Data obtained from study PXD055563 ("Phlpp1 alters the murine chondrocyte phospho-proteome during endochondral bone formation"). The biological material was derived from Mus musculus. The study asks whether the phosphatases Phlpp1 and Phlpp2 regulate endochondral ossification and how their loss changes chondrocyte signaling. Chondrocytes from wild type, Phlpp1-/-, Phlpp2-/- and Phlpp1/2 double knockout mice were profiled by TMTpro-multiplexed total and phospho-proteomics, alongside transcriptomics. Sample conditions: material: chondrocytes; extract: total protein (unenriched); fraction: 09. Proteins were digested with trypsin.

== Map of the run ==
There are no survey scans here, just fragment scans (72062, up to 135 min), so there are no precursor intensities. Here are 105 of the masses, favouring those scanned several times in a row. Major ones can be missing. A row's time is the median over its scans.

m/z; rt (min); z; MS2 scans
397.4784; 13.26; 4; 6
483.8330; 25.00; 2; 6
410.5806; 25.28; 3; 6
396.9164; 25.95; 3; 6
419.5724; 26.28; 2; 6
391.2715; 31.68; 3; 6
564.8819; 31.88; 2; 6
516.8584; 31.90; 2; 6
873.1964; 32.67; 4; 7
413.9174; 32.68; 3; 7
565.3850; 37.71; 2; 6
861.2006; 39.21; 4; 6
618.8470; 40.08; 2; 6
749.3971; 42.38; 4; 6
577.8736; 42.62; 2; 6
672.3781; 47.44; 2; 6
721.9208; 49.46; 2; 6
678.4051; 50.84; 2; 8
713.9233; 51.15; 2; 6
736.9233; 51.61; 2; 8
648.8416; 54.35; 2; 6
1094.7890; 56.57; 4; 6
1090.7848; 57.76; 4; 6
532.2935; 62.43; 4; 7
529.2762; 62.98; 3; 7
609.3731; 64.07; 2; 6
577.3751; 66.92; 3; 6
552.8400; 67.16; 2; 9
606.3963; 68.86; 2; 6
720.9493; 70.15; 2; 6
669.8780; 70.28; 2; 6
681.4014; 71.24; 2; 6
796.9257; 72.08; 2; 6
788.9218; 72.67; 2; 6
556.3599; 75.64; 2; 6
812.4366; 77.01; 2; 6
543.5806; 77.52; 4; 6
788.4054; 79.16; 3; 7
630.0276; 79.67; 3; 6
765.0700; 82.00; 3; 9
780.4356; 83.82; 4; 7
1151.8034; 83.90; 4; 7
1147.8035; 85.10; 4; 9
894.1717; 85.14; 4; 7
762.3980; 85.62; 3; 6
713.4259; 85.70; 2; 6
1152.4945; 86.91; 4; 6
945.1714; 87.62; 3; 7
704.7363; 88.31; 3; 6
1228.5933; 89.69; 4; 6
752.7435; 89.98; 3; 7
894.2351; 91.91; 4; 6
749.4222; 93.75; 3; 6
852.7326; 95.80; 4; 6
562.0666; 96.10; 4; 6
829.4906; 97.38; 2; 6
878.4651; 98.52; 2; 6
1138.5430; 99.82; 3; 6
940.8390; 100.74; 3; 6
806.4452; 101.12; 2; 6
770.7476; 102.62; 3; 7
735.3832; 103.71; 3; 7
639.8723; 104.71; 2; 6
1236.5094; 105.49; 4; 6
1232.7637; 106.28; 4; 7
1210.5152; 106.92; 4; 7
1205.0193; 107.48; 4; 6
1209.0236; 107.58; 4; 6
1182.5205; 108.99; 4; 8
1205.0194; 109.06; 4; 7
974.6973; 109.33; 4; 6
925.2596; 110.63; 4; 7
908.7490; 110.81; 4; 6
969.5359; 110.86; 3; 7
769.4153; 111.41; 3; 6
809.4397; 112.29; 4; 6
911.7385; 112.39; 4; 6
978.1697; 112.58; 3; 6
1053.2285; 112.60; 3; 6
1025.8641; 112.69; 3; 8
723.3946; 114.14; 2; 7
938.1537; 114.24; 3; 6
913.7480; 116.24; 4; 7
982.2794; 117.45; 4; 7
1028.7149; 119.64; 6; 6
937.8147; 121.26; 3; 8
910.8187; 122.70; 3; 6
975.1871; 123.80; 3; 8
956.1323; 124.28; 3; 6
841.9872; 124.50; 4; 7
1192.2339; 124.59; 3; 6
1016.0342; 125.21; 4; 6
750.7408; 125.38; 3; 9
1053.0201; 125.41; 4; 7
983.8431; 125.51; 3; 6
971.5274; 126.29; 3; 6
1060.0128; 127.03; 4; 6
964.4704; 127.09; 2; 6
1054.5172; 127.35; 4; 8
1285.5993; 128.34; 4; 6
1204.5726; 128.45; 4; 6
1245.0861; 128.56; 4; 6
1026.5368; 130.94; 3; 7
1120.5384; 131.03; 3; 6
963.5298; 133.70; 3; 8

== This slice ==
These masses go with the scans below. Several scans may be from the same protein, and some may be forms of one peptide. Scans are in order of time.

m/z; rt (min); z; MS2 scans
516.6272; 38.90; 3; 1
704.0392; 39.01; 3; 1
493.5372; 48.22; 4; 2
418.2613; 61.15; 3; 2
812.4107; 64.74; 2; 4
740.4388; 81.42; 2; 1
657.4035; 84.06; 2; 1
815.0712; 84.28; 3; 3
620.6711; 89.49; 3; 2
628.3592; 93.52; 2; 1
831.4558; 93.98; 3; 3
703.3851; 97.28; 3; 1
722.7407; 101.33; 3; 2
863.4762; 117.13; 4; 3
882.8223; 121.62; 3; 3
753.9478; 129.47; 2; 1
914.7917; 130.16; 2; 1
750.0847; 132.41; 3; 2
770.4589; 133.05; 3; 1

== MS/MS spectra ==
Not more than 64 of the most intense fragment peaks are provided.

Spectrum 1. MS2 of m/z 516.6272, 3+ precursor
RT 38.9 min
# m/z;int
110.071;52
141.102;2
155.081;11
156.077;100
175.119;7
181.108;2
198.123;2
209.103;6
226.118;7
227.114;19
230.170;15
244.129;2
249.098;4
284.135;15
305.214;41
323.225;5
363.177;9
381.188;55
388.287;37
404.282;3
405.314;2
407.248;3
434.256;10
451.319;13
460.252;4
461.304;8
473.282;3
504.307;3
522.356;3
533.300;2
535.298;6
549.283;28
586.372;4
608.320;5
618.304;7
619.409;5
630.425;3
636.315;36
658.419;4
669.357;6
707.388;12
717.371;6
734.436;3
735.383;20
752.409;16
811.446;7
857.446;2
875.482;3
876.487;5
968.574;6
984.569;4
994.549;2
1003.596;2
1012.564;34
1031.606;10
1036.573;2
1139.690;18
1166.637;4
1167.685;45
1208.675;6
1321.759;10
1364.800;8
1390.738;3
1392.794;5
Putative peptide: (tmtpro)-EDSVK(tmtpro)PGAH
Probability: 0.99
Source protein: Heterogeneous nuclear ribonucleoprotein A3 (Hnrnpa3, Q8BG05)
Annotation:
110.071 imm H
155.081 internal-PG
156.077 y1
209.103 y2-18
226.118 internal-PGA
227.114 y2
284.135 y3
305.214 tag ion
363.177 y4-18
381.188 y4
407.248 y5^2
434.256 b1
549.283 b2
608.320 a3
618.304 b3-18
619.409 internal-SVK(tmtpro)
636.315 b3
658.419 internal-K(tmtpro)PGA
707.388 a4
717.371 b4-18
734.436 internal-DSVK(tmtpro)
735.383 b4
1139.690 a5
1167.685 b5
1321.759 b7
1364.800 a8
1392.794 b8

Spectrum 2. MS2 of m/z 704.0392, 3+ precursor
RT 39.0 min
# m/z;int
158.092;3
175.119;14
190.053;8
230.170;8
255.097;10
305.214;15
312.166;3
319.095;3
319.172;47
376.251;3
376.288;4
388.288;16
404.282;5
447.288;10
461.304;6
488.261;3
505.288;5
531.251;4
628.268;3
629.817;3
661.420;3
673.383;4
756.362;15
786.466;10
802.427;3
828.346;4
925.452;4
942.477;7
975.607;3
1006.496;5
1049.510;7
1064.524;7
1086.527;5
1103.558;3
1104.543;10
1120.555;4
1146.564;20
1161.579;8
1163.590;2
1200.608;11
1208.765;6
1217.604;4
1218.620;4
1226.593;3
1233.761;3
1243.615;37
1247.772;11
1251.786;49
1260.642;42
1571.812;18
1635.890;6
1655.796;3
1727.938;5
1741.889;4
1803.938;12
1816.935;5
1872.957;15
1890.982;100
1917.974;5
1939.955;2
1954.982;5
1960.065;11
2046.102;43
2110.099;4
Putative peptide: (ac)-M(ox)EVK(tmtpro)PPPGRPQPDSGR
Probability: 0.99
Source protein: Heterogeneous nuclear ribonucleoprotein A3 (Hnrnpa3, Q8BG05)
Annotation:
158.092 y1-17
175.119 y1
190.053 b1
255.097 b2-64
305.214 tag ion
319.095 b2
319.172 y3
505.288 internal-PPPGR
531.251 y5
661.420 internal-EVK(tmtpro)
756.362 y7
786.466 b4-64
1049.510 y10-17
1146.564 y11-17
1163.590 y11
1243.615 y12-17
1260.642 y12
1727.938 b13-64
1917.974 b15-18
2110.099 precursor

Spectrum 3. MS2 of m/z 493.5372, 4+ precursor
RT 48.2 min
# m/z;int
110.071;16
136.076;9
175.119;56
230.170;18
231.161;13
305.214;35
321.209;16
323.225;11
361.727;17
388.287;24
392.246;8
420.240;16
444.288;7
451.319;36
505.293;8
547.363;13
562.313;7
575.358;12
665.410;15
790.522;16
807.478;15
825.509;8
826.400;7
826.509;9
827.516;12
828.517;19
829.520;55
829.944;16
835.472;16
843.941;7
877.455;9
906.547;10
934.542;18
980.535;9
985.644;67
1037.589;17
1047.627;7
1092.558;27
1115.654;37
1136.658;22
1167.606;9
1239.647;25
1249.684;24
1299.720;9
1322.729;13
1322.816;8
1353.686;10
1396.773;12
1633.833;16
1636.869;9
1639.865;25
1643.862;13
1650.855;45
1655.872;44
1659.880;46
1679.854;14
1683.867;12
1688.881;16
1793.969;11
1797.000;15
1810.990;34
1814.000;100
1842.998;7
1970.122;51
Putative peptide: (tmtpro)-RNPYVLSDK(tmtpro)DR
Probability: 0.99
Source protein: Leucyl-cystinyl aminopeptidase (Lnpep, Q8C129)
Annotation:
136.076 imm Y
175.119 y1
231.161 b1^2
305.214 tag ion
361.727 y3^2
547.363 a2
575.358 b2
807.478 a4
835.472 b4
906.547 a5
934.542 b5
1037.589 y6
1047.627 b6
1136.658 y7
1249.684 b8
1299.720 y8
1396.773 y9
1797.000 b10

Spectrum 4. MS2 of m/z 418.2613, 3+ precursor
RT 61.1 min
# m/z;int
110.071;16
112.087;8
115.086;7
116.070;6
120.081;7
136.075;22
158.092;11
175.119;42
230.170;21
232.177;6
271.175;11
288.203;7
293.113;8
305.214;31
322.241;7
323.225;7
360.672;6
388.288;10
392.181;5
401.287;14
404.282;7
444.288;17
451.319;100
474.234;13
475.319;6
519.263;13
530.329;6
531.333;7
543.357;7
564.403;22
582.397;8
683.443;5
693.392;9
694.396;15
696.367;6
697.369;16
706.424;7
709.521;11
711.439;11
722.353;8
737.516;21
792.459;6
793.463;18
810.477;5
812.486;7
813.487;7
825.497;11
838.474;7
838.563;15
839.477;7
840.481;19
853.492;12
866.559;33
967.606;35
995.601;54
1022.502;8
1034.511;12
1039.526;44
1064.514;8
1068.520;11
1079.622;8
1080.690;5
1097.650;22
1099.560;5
Putative peptide: (tmtpro)-RVYEILR
Probability: 0.99
Source protein: Histone acetyltransferase type B catalytic subunit (Hat1, Q8BY71)
Annotation:
112.087 imm R-17
136.075 imm Y
158.092 y1-17
175.119 y1
271.175 y2-17
288.203 y2
305.214 tag ion
401.287 y3
530.329 y4
543.357 b2-17
693.392 y5
706.424 b3-17
792.459 y6

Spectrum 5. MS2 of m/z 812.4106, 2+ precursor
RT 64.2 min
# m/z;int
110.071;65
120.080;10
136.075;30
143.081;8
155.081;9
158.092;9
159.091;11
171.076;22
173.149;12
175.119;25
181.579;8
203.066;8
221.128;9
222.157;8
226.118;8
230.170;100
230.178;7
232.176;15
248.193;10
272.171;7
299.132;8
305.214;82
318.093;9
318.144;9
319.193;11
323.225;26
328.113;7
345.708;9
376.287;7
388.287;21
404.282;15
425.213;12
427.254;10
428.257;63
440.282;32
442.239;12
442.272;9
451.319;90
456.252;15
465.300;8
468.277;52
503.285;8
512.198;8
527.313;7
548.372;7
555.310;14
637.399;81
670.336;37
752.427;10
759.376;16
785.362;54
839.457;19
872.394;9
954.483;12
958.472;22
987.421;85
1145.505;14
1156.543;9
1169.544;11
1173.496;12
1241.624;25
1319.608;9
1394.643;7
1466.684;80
Putative peptide: (tmtpro)-YSDDSDWK(tmtpro)
Probability: 0.99
Source protein: Transmembrane protein 176B (Tmem176b, Q9R1Q6)
Annotation:
136.075 imm Y
159.091 imm W
305.214 tag ion
318.093 internal-SDD
440.282 a1
451.319 y1
468.277 b1
527.313 a2
555.310 b2
637.399 y2
670.336 b3
752.427 y3
785.362 b4
839.457 y4
872.394 b5
954.483 y5
987.421 b6
1145.505 a7
1156.543 y7
1173.496 b7

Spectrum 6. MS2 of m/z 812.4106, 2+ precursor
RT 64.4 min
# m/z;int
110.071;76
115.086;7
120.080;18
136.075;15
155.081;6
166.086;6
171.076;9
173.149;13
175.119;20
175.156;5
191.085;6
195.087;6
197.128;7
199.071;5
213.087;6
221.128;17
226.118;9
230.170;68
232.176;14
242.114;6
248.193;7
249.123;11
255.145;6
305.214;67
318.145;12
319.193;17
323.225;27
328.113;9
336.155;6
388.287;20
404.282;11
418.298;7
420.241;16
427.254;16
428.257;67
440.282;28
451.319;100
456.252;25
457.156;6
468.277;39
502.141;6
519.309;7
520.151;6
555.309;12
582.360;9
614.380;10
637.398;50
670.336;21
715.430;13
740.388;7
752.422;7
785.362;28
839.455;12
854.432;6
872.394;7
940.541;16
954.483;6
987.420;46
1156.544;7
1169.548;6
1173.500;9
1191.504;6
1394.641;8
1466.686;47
Same precursor as scan 5 and at about the same time. Recurring here: scan 5's b6, b7, y1, y2, y3, y4, y5 and y7.
Putative peptide: (tmtpro)-YSDDSDWK(tmtpro)
Probability: 0.99
Source protein: Transmembrane protein 176B (Tmem176b, Q9R1Q6)
Annotation:
136.075 imm Y
305.214 tag ion
440.282 a1
451.319 y1
468.277 b1
555.309 b2
637.398 y2
670.336 b3
752.422 y3
785.362 b4
839.455 y4
872.394 b5
954.483 y5
987.420 b6
1156.544 y7
1173.500 b7

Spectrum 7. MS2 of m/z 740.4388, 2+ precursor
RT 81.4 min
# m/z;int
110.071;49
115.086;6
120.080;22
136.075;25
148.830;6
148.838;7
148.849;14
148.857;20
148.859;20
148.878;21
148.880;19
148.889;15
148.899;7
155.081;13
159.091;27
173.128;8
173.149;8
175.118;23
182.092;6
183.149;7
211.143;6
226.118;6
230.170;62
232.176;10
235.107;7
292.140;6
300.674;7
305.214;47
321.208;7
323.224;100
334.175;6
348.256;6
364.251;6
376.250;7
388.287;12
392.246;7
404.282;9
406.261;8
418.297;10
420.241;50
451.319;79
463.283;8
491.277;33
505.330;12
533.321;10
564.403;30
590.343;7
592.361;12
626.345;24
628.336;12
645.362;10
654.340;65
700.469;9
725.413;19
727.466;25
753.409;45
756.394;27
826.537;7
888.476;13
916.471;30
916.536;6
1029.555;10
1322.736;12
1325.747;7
Putative peptide: (tmtpro)-DAYVYLK(tmtpro)
Probability: 0.99
Source protein: MICOS complex subunit Mic27 (Apool, Q78IK4)
Annotation:
136.075 imm Y
305.214 tag ion
334.175 internal-AYV
392.246 a1
420.241 b1
451.319 y1
463.283 a2
491.277 b2
564.403 y2
626.345 a3
654.340 b3
725.413 a4
727.466 y3
753.409 b4
826.537 y4
888.476 a5
916.471 b5
1029.555 b6

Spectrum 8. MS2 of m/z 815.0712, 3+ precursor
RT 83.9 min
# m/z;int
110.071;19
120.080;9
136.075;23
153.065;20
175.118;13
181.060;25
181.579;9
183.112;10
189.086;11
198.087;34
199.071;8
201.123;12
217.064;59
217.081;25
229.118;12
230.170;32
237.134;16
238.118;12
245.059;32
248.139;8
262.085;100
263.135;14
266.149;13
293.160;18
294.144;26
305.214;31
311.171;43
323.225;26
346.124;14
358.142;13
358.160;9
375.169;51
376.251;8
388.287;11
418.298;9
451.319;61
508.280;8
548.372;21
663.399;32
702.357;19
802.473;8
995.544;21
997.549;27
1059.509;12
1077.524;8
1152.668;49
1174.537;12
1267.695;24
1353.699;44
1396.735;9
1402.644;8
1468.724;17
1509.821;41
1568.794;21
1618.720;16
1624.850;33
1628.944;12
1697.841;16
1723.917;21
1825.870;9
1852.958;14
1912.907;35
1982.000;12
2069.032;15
Putative peptide: M(ox)NLSEEVDLEDYVARPDK(tmtpro)
Probability: 0.99
Source protein: 26S proteasome regulatory subunit 6B (Psmc4, P54775)
Annotation:
136.075 imm Y
198.087 b2-64
245.059 b2-17
262.085 b2
305.214 tag ion
311.171 b3-64
346.124 internal-SEE
358.142 b3-17
358.160 internal-EEV
375.169 b3
451.319 y1
663.399 y3
802.473 y4-17
1152.668 y7
1267.695 y8
1396.735 y9
1509.821 y10
1624.850 y11
1723.917 y12
1852.958 y13
1982.000 y14
2069.032 y15

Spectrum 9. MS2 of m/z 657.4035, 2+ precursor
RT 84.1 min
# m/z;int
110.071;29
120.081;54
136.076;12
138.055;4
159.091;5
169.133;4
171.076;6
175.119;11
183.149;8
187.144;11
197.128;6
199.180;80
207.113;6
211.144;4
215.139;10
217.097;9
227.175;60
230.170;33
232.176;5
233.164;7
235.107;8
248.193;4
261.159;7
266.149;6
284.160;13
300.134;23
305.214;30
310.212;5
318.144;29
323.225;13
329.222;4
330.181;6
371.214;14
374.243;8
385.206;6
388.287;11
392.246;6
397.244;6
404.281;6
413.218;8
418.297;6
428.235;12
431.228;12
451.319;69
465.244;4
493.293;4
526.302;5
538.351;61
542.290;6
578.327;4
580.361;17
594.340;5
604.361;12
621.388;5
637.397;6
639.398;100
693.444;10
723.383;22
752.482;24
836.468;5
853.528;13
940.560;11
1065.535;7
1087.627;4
Putative peptide: LIFSTITSK(tmtpro)
Probability: 0.99
Source protein: 26S proteasome regulatory subunit 6B (Psmc4, P54775)
Annotation:
120.081 imm F
187.144 internal-TI-28
197.128 internal-TI-18
199.180 a2
207.113 internal-FS-28
215.139 internal-TI
217.097 internal-FS-18
227.175 b2
233.164 internal-IF-28
235.107 internal-FS
261.159 internal-IF
305.214 tag ion
374.243 b3
451.319 y1
538.351 y2
621.388 y3-18
639.398 y3
752.482 y4
853.528 y5
940.560 y6
1087.627 y7

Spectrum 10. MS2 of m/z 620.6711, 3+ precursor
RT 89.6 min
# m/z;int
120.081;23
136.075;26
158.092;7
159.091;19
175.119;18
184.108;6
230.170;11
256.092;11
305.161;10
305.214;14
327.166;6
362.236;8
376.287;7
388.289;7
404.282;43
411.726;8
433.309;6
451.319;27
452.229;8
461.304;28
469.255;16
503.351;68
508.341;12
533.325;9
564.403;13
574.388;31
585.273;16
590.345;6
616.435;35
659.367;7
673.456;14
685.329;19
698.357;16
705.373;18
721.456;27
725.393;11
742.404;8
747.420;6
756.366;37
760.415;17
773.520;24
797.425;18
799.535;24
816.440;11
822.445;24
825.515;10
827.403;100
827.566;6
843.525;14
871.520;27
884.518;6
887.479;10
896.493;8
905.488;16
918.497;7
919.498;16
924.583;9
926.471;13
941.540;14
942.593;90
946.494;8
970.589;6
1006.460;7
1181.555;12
Putative peptide: (tmtpro)-GVLM(ox)YGPPGC(cam)GK(tmtpro)
Probability: 0.99
Source protein: 26S proteasome regulatory subunit 6B (Psmc4, P54775)
Annotation:
136.075 imm Y
305.214 tag ion
362.236 b1
411.726 y5^2
433.309 a2
451.319 y1
461.304 b2
508.341 y2
574.388 b3
725.393 y4
822.445 y5
919.498 y6

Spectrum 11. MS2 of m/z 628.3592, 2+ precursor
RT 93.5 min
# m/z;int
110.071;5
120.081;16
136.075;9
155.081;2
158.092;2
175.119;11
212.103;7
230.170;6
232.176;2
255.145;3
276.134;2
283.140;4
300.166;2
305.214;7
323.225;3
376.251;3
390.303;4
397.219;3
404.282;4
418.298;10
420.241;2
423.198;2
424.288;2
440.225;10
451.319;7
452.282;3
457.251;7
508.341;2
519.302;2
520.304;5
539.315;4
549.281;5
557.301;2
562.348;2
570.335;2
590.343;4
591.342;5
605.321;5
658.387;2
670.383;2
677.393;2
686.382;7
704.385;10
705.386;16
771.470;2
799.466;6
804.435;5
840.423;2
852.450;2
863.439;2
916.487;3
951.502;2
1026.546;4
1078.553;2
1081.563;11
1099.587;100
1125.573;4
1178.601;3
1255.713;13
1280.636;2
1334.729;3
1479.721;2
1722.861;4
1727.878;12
Putative peptide: (tmtpro)-FSFLPGGAR
Probability: 0.99
Source protein: FAD-linked sulfhydryl oxidase ALR (Gfer, P56213)
Annotation:
120.081 imm F
158.092 y1-17
175.119 y1
305.214 tag ion
424.288 a1
440.225 y5-17
452.282 b1
457.251 y5
539.315 b2
570.335 y6
658.387 a3
686.382 b3
771.470 a4
799.466 b4
804.435 y8
1255.713 precursor

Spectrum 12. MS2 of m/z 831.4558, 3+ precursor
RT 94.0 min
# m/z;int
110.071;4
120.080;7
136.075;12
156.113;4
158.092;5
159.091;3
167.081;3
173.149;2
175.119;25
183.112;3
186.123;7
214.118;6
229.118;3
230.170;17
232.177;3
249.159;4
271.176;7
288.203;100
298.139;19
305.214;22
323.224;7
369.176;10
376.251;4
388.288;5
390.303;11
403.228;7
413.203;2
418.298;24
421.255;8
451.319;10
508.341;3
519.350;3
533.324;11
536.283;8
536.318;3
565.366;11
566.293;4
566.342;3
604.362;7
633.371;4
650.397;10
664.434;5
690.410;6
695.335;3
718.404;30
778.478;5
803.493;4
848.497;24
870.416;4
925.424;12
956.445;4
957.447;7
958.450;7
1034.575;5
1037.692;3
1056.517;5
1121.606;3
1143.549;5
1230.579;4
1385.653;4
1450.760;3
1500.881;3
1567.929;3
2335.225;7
Putative peptide: (tmtpro)-IFVGGIK(tmtpro)EDTEEYN(deam)LR
Probability: 0.99
Source protein: Heterogeneous nuclear ribonucleoprotein A3 (Hnrnpa3, Q8BG05)
Annotation:
120.080 imm F
136.075 imm Y
158.092 y1-17
175.119 y1
214.118 internal-VGG
229.118 internal-N(deam)L
271.176 y2-17
288.203 y2
305.214 tag ion
390.303 a1
403.228 y3
418.298 b1
565.366 b2
566.293 y4
664.434 b3
695.335 y5
778.478 b5
925.424 y7
1567.929 b9

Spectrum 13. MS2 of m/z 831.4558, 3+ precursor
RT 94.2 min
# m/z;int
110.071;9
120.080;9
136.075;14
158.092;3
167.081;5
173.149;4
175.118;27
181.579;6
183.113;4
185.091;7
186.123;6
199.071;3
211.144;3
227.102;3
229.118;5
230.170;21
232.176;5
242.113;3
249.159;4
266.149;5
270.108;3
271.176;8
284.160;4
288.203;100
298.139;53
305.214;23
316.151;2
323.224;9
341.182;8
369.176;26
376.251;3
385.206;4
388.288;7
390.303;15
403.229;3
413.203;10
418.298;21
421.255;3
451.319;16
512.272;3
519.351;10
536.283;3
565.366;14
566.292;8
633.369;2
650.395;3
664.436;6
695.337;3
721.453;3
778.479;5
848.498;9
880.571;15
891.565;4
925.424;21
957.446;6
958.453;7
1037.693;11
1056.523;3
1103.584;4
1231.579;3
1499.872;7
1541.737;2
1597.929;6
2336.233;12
Same precursor as scan 12 and at about the same time. The peaks in common include that scan's b3, b5, y1, y2, y3, y4, y5 and y7.
Putative peptide: (tmtpro)-IFVGGIK(tmtpro)EDTEEYN(deam)LR
Probability: 0.99
Source protein: Heterogeneous nuclear ribonucleoprotein A3 (Hnrnpa3, Q8BG05)
Annotation:
120.080 imm F
136.075 imm Y
158.092 y1-17
175.118 y1
229.118 internal-N(deam)L
271.176 y2-17
288.203 y2
305.214 tag ion
390.303 a1
403.229 y3
418.298 b1
565.366 b2
566.292 y4
664.436 b3
695.337 y5
721.453 b4
778.479 b5
891.565 b6
925.424 y7

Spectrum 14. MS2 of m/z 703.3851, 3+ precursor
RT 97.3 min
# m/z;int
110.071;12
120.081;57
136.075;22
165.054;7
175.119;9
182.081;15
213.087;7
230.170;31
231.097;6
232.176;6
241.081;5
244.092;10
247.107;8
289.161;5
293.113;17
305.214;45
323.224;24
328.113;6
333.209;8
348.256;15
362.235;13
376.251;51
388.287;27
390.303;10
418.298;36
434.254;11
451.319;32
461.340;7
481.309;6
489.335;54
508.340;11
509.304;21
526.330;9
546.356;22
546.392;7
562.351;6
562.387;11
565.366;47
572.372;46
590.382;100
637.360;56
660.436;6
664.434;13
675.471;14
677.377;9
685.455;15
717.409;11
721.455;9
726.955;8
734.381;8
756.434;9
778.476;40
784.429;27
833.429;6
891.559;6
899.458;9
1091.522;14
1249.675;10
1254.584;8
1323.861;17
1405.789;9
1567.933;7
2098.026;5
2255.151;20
Compared with scan 12, this peptide measures about 384.21 Da lighter. Recurring here: that scan's b1, b2, b3, b5 and b9. Moved by the same mass: that scan's y4 to 182.081 (y1 here).
Putative peptide: (tmtpro)-IFVGGIK(tmtpro)EDTEEY
Probability: 0.99
Source protein: Heterogeneous nuclear ribonucleoprotein A3 (Hnrnpa3, Q8BG05)
Annotation:
120.081 imm F
136.075 imm Y
182.081 y1
293.113 y2-18
305.214 tag ion
390.303 a1
418.298 b1
565.366 b2
660.436 internal-GGIK(tmtpro)
664.434 b3
677.377 internal-K(tmtpro)ED
721.455 b4
726.955 b8^2
778.476 b5
891.559 b6
1323.861 b7
1567.933 b9

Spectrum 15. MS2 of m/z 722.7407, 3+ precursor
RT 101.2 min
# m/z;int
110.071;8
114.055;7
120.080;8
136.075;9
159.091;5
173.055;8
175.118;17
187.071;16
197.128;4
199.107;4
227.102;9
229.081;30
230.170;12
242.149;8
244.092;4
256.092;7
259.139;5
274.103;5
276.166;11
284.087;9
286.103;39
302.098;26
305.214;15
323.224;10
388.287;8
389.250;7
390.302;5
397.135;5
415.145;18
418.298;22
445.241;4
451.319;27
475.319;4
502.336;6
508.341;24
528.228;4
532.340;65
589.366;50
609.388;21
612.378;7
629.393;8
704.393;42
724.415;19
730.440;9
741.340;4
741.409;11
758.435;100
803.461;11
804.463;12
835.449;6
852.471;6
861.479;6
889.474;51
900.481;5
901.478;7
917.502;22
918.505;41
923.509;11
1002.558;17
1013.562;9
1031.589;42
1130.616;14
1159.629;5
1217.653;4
Putative peptide: (tmtpro)-LNPEMLQIAQDTGK(tmtpro)
Probability: 0.99
Source protein: Transformation/transcription domain-associated protein (Trrap, A0A1D5RLL4)
Annotation:
199.107 internal-PE-28
227.102 internal-PE
242.149 internal-LQ
244.092 internal-QD
256.092 internal-DTG-18
274.103 internal-DTG
305.214 tag ion
390.302 a1
418.298 b1
451.319 y1
508.341 y2
532.340 b2
609.388 y3
629.393 b3
724.415 y4
730.440 a4
741.409 b4-17
758.435 b4
835.449 y5-17
852.471 y5
861.479 a5
889.474 b5
923.509 y6
1002.558 b6
1130.616 b7

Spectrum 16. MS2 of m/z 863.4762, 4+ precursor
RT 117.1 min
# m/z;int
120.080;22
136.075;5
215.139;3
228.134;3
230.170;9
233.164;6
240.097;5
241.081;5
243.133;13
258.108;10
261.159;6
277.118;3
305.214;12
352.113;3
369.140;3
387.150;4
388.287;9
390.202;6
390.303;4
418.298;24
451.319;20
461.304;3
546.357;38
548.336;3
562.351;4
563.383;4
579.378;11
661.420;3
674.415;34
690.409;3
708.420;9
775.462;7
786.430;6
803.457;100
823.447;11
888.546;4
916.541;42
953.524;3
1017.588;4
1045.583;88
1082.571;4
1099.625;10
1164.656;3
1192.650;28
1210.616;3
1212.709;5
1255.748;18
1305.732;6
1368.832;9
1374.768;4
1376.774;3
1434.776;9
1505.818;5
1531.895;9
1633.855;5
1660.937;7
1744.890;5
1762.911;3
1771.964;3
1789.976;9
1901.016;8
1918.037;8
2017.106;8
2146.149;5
Putative peptide: (tmtpro)-LQQELEFLEVQEEYIK(tmtpro)DEQK(tmtpro)
Probability: 0.99
Source protein: 26S proteasome regulatory subunit 6B (Psmc4, P54775)
Annotation:
120.080 imm F
136.075 imm Y
215.139 internal-EL-28
228.134 internal-VQ
233.164 internal-FL-28
240.097 internal-QE-18
243.133 internal-EL
258.108 internal-QE
261.159 internal-FL
277.118 internal-EF
305.214 tag ion
369.140 internal-QEE-18
387.150 internal-QEE
390.202 internal-LEF
390.303 a1
418.298 b1
451.319 y1
546.357 b2
548.336 internal-K(tmtpro)D
562.351 y2-17
579.378 y2
661.420 internal-IK(tmtpro)D
674.415 b3
690.409 y3-18
708.420 y3
775.462 a4
786.430 b4-17
803.457 b4
823.447 y4
888.546 a5
916.541 b5
1017.588 a6
1045.583 b6
1164.656 a7
1192.650 b7
1255.748 y5
1305.732 b8
1368.832 y6
1434.776 b9
1531.895 y7
1660.937 y8
1771.964 y9-18
1789.976 y9
1901.016 y10-17
1918.037 y10
2017.106 y11
2146.149 y12

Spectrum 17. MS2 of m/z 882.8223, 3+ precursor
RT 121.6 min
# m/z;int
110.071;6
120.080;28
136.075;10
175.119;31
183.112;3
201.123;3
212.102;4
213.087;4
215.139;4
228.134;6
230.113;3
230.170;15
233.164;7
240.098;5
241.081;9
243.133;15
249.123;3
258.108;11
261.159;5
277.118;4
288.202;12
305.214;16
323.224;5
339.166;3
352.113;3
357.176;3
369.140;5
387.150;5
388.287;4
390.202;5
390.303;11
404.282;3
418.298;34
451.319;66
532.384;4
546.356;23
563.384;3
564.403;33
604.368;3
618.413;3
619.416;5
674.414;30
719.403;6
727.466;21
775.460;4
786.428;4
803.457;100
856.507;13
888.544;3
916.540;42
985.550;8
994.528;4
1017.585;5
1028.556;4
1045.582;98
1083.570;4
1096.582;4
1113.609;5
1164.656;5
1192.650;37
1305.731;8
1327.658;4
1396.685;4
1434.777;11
Against scan 16, the neutral mass is about 804.43 Da lighter. Recurring here: scan 16's b3, b4, b5, b6, b7, b8, b9 and y1. Moved by the same mass: that scan's y6 to 564.403 (y2 here), y7 to 727.466 (y3 here), y8 to 856.507 (y4 here), y9 to 985.550 (y5 here), y10 to 1113.609 (y6 here).
Putative peptide: (tmtpro)-LQQELEFLEVQEEYIK(tmtpro)
Probability: 0.99
Source protein: 26S proteasome regulatory subunit 6B (Psmc4, P54775)
Annotation:
120.080 imm F
136.075 imm Y
215.139 internal-EL-28
228.134 internal-VQ
230.113 internal-QE-28
233.164 internal-FL-28
240.098 internal-QE-18
243.133 internal-EL
249.123 internal-EF-28
258.108 internal-QE
261.159 internal-FL
277.118 internal-EF
305.214 tag ion
339.166 internal-EVQ-18
357.176 internal-EVQ
369.140 internal-QEE-18
387.150 internal-QEE
390.202 internal-LEF
390.303 a1
418.298 b1
451.319 y1
546.356 b2
564.403 y2
674.414 b3
727.466 y3
775.460 a4
786.428 b4-17
803.457 b4
856.507 y4
888.544 a5
916.540 b5
985.550 y5
1017.585 a6
1028.556 b6-17
1045.582 b6
1096.582 y6-17
1113.609 y6
1164.656 a7
1192.650 b7
1305.731 b8
1434.777 b9

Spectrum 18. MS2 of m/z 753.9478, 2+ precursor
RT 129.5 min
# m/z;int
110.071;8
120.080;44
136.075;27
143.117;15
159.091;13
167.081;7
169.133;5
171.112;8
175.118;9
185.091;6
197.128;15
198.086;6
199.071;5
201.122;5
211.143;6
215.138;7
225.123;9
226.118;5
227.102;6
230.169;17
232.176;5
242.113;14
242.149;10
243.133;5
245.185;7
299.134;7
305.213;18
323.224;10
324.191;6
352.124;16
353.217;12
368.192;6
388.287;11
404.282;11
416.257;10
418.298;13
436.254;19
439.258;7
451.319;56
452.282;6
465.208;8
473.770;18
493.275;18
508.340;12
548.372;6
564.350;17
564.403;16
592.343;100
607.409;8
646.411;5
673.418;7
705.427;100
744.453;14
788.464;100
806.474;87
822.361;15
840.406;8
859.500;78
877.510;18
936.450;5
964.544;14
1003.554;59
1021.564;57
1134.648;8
Putative peptide: (tmtpro)-MGVITASGLAGLL
Probability: 0.99
Source protein: MICOS complex subunit Mic27 (Apool, Q78IK4)
Annotation:
143.117 internal-GL-28
171.112 internal-GL
197.128 internal-IT-18
215.138 internal-IT
242.149 internal-GLA
245.185 y2
305.213 tag ion
436.254 b1
493.275 b2
564.350 a3
592.343 b3
705.427 b4
788.464 b5-18
806.474 b5
859.500 b6-18
877.510 b6
964.544 b7
1003.554 b8-18
1021.564 b8
1134.648 b9

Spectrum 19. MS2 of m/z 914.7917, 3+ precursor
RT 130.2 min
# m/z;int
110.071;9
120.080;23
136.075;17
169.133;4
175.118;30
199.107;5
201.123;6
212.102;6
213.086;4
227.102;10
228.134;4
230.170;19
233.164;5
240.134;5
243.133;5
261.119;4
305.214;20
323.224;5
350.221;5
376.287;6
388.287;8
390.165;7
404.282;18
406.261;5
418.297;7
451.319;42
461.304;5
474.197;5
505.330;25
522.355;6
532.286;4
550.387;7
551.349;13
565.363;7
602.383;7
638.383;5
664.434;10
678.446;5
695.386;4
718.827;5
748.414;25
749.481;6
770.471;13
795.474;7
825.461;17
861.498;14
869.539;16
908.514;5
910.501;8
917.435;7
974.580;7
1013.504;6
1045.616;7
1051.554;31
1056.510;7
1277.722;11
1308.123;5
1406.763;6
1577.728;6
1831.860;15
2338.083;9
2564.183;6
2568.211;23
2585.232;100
Putative peptide: (tmtpro)-ISGADINSIC(cam)QESGM(ox)LAVREN(deam)R as its M+1 isotope
Probability: 0.25
Other contenders: (tmtpro)-ISGADIN(deam)SIC(cam)QESGM(ox)LAVRENR as its M+1 isotope, 0.20; (tmtpro)-ISGADINSIC(cam)Q(deam)ESGM(ox)LAVRENR as its M+1 isotope, 0.05
Source protein: 26S proteasome regulatory subunit 6B (Psmc4, P54775), if the peptide is right
Annotation (best match):
175.118 y1
305.214 tag ion
418.297 b1
505.330 b2
748.414 b5
861.498 b6

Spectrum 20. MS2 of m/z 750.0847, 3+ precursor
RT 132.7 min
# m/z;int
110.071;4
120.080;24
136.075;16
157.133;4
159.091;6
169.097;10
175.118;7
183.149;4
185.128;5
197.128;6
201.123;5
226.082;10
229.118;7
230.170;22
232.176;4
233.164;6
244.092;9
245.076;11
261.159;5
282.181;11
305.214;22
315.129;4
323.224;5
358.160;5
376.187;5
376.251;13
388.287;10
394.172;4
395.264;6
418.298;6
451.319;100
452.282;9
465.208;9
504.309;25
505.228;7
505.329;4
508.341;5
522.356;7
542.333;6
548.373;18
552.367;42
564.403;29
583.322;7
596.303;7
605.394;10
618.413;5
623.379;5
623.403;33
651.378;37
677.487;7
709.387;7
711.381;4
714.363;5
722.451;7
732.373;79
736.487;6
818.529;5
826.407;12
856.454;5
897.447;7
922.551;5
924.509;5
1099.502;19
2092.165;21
Putative peptide: ENAPAIIFIDEIDAIATK(tmtpro)
Probability: 0.99
Source protein: 26S proteasome regulatory subunit 6B (Psmc4, P54775)
Annotation:
120.080 imm F
226.082 b2-18
244.092 b2
282.181 internal-PAI
305.214 tag ion
315.129 b3
358.160 internal-IDE
376.187 internal-FID
394.172 b4-18
395.264 y5-18^2
451.319 y1
465.208 b5-18
505.228 internal-FIDE
542.333 internal-PAIIF
552.367 y2
596.303 b6
605.394 y3-18
623.403 y3
709.387 b7
736.487 y4
856.454 b8
922.551 y6

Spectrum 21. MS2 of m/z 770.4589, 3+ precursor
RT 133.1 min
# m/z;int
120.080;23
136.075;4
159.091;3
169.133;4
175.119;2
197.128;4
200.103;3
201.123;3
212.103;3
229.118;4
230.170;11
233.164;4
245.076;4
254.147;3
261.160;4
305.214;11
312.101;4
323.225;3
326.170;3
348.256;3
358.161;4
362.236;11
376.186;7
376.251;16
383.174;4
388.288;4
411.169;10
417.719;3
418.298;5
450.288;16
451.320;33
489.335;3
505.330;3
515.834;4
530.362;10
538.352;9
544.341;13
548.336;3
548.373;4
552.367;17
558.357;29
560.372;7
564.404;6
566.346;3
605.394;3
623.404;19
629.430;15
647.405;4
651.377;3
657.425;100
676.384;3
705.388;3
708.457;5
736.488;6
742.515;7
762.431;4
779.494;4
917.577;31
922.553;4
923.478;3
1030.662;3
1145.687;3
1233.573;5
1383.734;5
Relative to scan 20, this peptide measures about 61.12 Da heavier. Recurring here: scan 20's y1, y2, y3, y4 and y6. Moved by the same mass: scan 20's b3 to 376.251 (b1 here), b6 to 657.425 (b4 here), b8 to 917.577 (b6 here).
Putative peptide: (tmtpro)-APAIIFIDEIDAIATK(tmtpro)
Probability: 0.99
Source protein: 26S proteasome regulatory subunit 6B (Psmc4, P54775)
Annotation:
120.080 imm F
201.123 internal-ID-28
229.118 internal-ID
233.164 internal-IF-28
245.076 internal-DE
261.160 internal-IF
305.214 tag ion
348.256 a1
358.161 internal-IDE
376.186 internal-FID
376.251 b1
451.320 y1
544.341 b3
552.367 y2
605.394 y3-18
623.404 y3
629.430 a4
657.425 b4
736.488 y4
917.577 b6
922.553 y6
1030.662 b7
1145.687 b8

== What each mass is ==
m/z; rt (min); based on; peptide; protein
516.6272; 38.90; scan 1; (tmtpro)-EDSVK(tmtpro)PGAH; Hnrnpa3
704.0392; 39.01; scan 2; (ac)-M(ox)EVK(tmtpro)PPPGRPQPDSGR; Hnrnpa3
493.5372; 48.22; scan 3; (tmtpro)-RNPYVLSDK(tmtpro)DR; Lnpep
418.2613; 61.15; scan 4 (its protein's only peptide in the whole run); (tmtpro)-RVYEILR; Hat1 (rests on one peptide)
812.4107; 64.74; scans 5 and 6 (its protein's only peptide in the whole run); (tmtpro)-YSDDSDWK(tmtpro); Tmem176b (rests on one peptide)
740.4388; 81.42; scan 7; (tmtpro)-DAYVYLK(tmtpro); Apool
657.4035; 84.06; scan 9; LIFSTITSK(tmtpro); Psmc4
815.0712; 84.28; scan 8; M(ox)NLSEEVDLEDYVARPDK(tmtpro); Psmc4
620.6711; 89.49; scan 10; (tmtpro)-GVLM(ox)YGPPGC(cam)GK(tmtpro); Psmc4
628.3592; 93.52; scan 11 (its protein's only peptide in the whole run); (tmtpro)-FSFLPGGAR; Gfer (rests on one peptide)
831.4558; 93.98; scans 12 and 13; (tmtpro)-IFVGGIK(tmtpro)EDTEEYN(deam)LR; Hnrnpa3
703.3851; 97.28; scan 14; (tmtpro)-IFVGGIK(tmtpro)EDTEEY; Hnrnpa3
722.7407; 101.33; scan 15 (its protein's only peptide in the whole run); (tmtpro)-LNPEMLQIAQDTGK(tmtpro); Trrap (rests on one peptide)
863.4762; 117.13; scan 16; (tmtpro)-LQQELEFLEVQEEYIK(tmtpro)DEQK(tmtpro); Psmc4
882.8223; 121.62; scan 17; (tmtpro)-LQQELEFLEVQEEYIK(tmtpro); Psmc4
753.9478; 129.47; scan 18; (tmtpro)-MGVITASGLAGLL; Apool
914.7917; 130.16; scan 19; (tmtpro)-ISGADINSIC(cam)QESGM(ox)LAVREN(deam)R as its M+1 isotope (only a guess); Psmc4, if the peptide is right
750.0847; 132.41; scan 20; ENAPAIIFIDEIDAIATK(tmtpro); Psmc4
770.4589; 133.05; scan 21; (tmtpro)-APAIIFIDEIDAIATK(tmtpro); Psmc4

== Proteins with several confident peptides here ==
- Scans 1, 2, 12, 13 and 14: 4 peptides of Heterogeneous nuclear ribonucleoprotein A3 (Hnrnpa3, Q8BG05). These scans cover residues 1-16, 114-122 and 128-143 of its 379 residues.
- Scans 7 and 18: 2 peptides of MICOS complex subunit Mic27 (Apool, Q78IK4). These scans cover residues 99-105 and 115-127 of its 265 residues.
- Scans 8, 9, 10, 16, 17, 20 and 21: 7 peptides of 26S proteasome regulatory subunit 6B (Psmc4, P54775). These scans cover residues 47-66, 201-212, 256-273 and 343-369 of its 418 residues. Scan 19 may belong here too.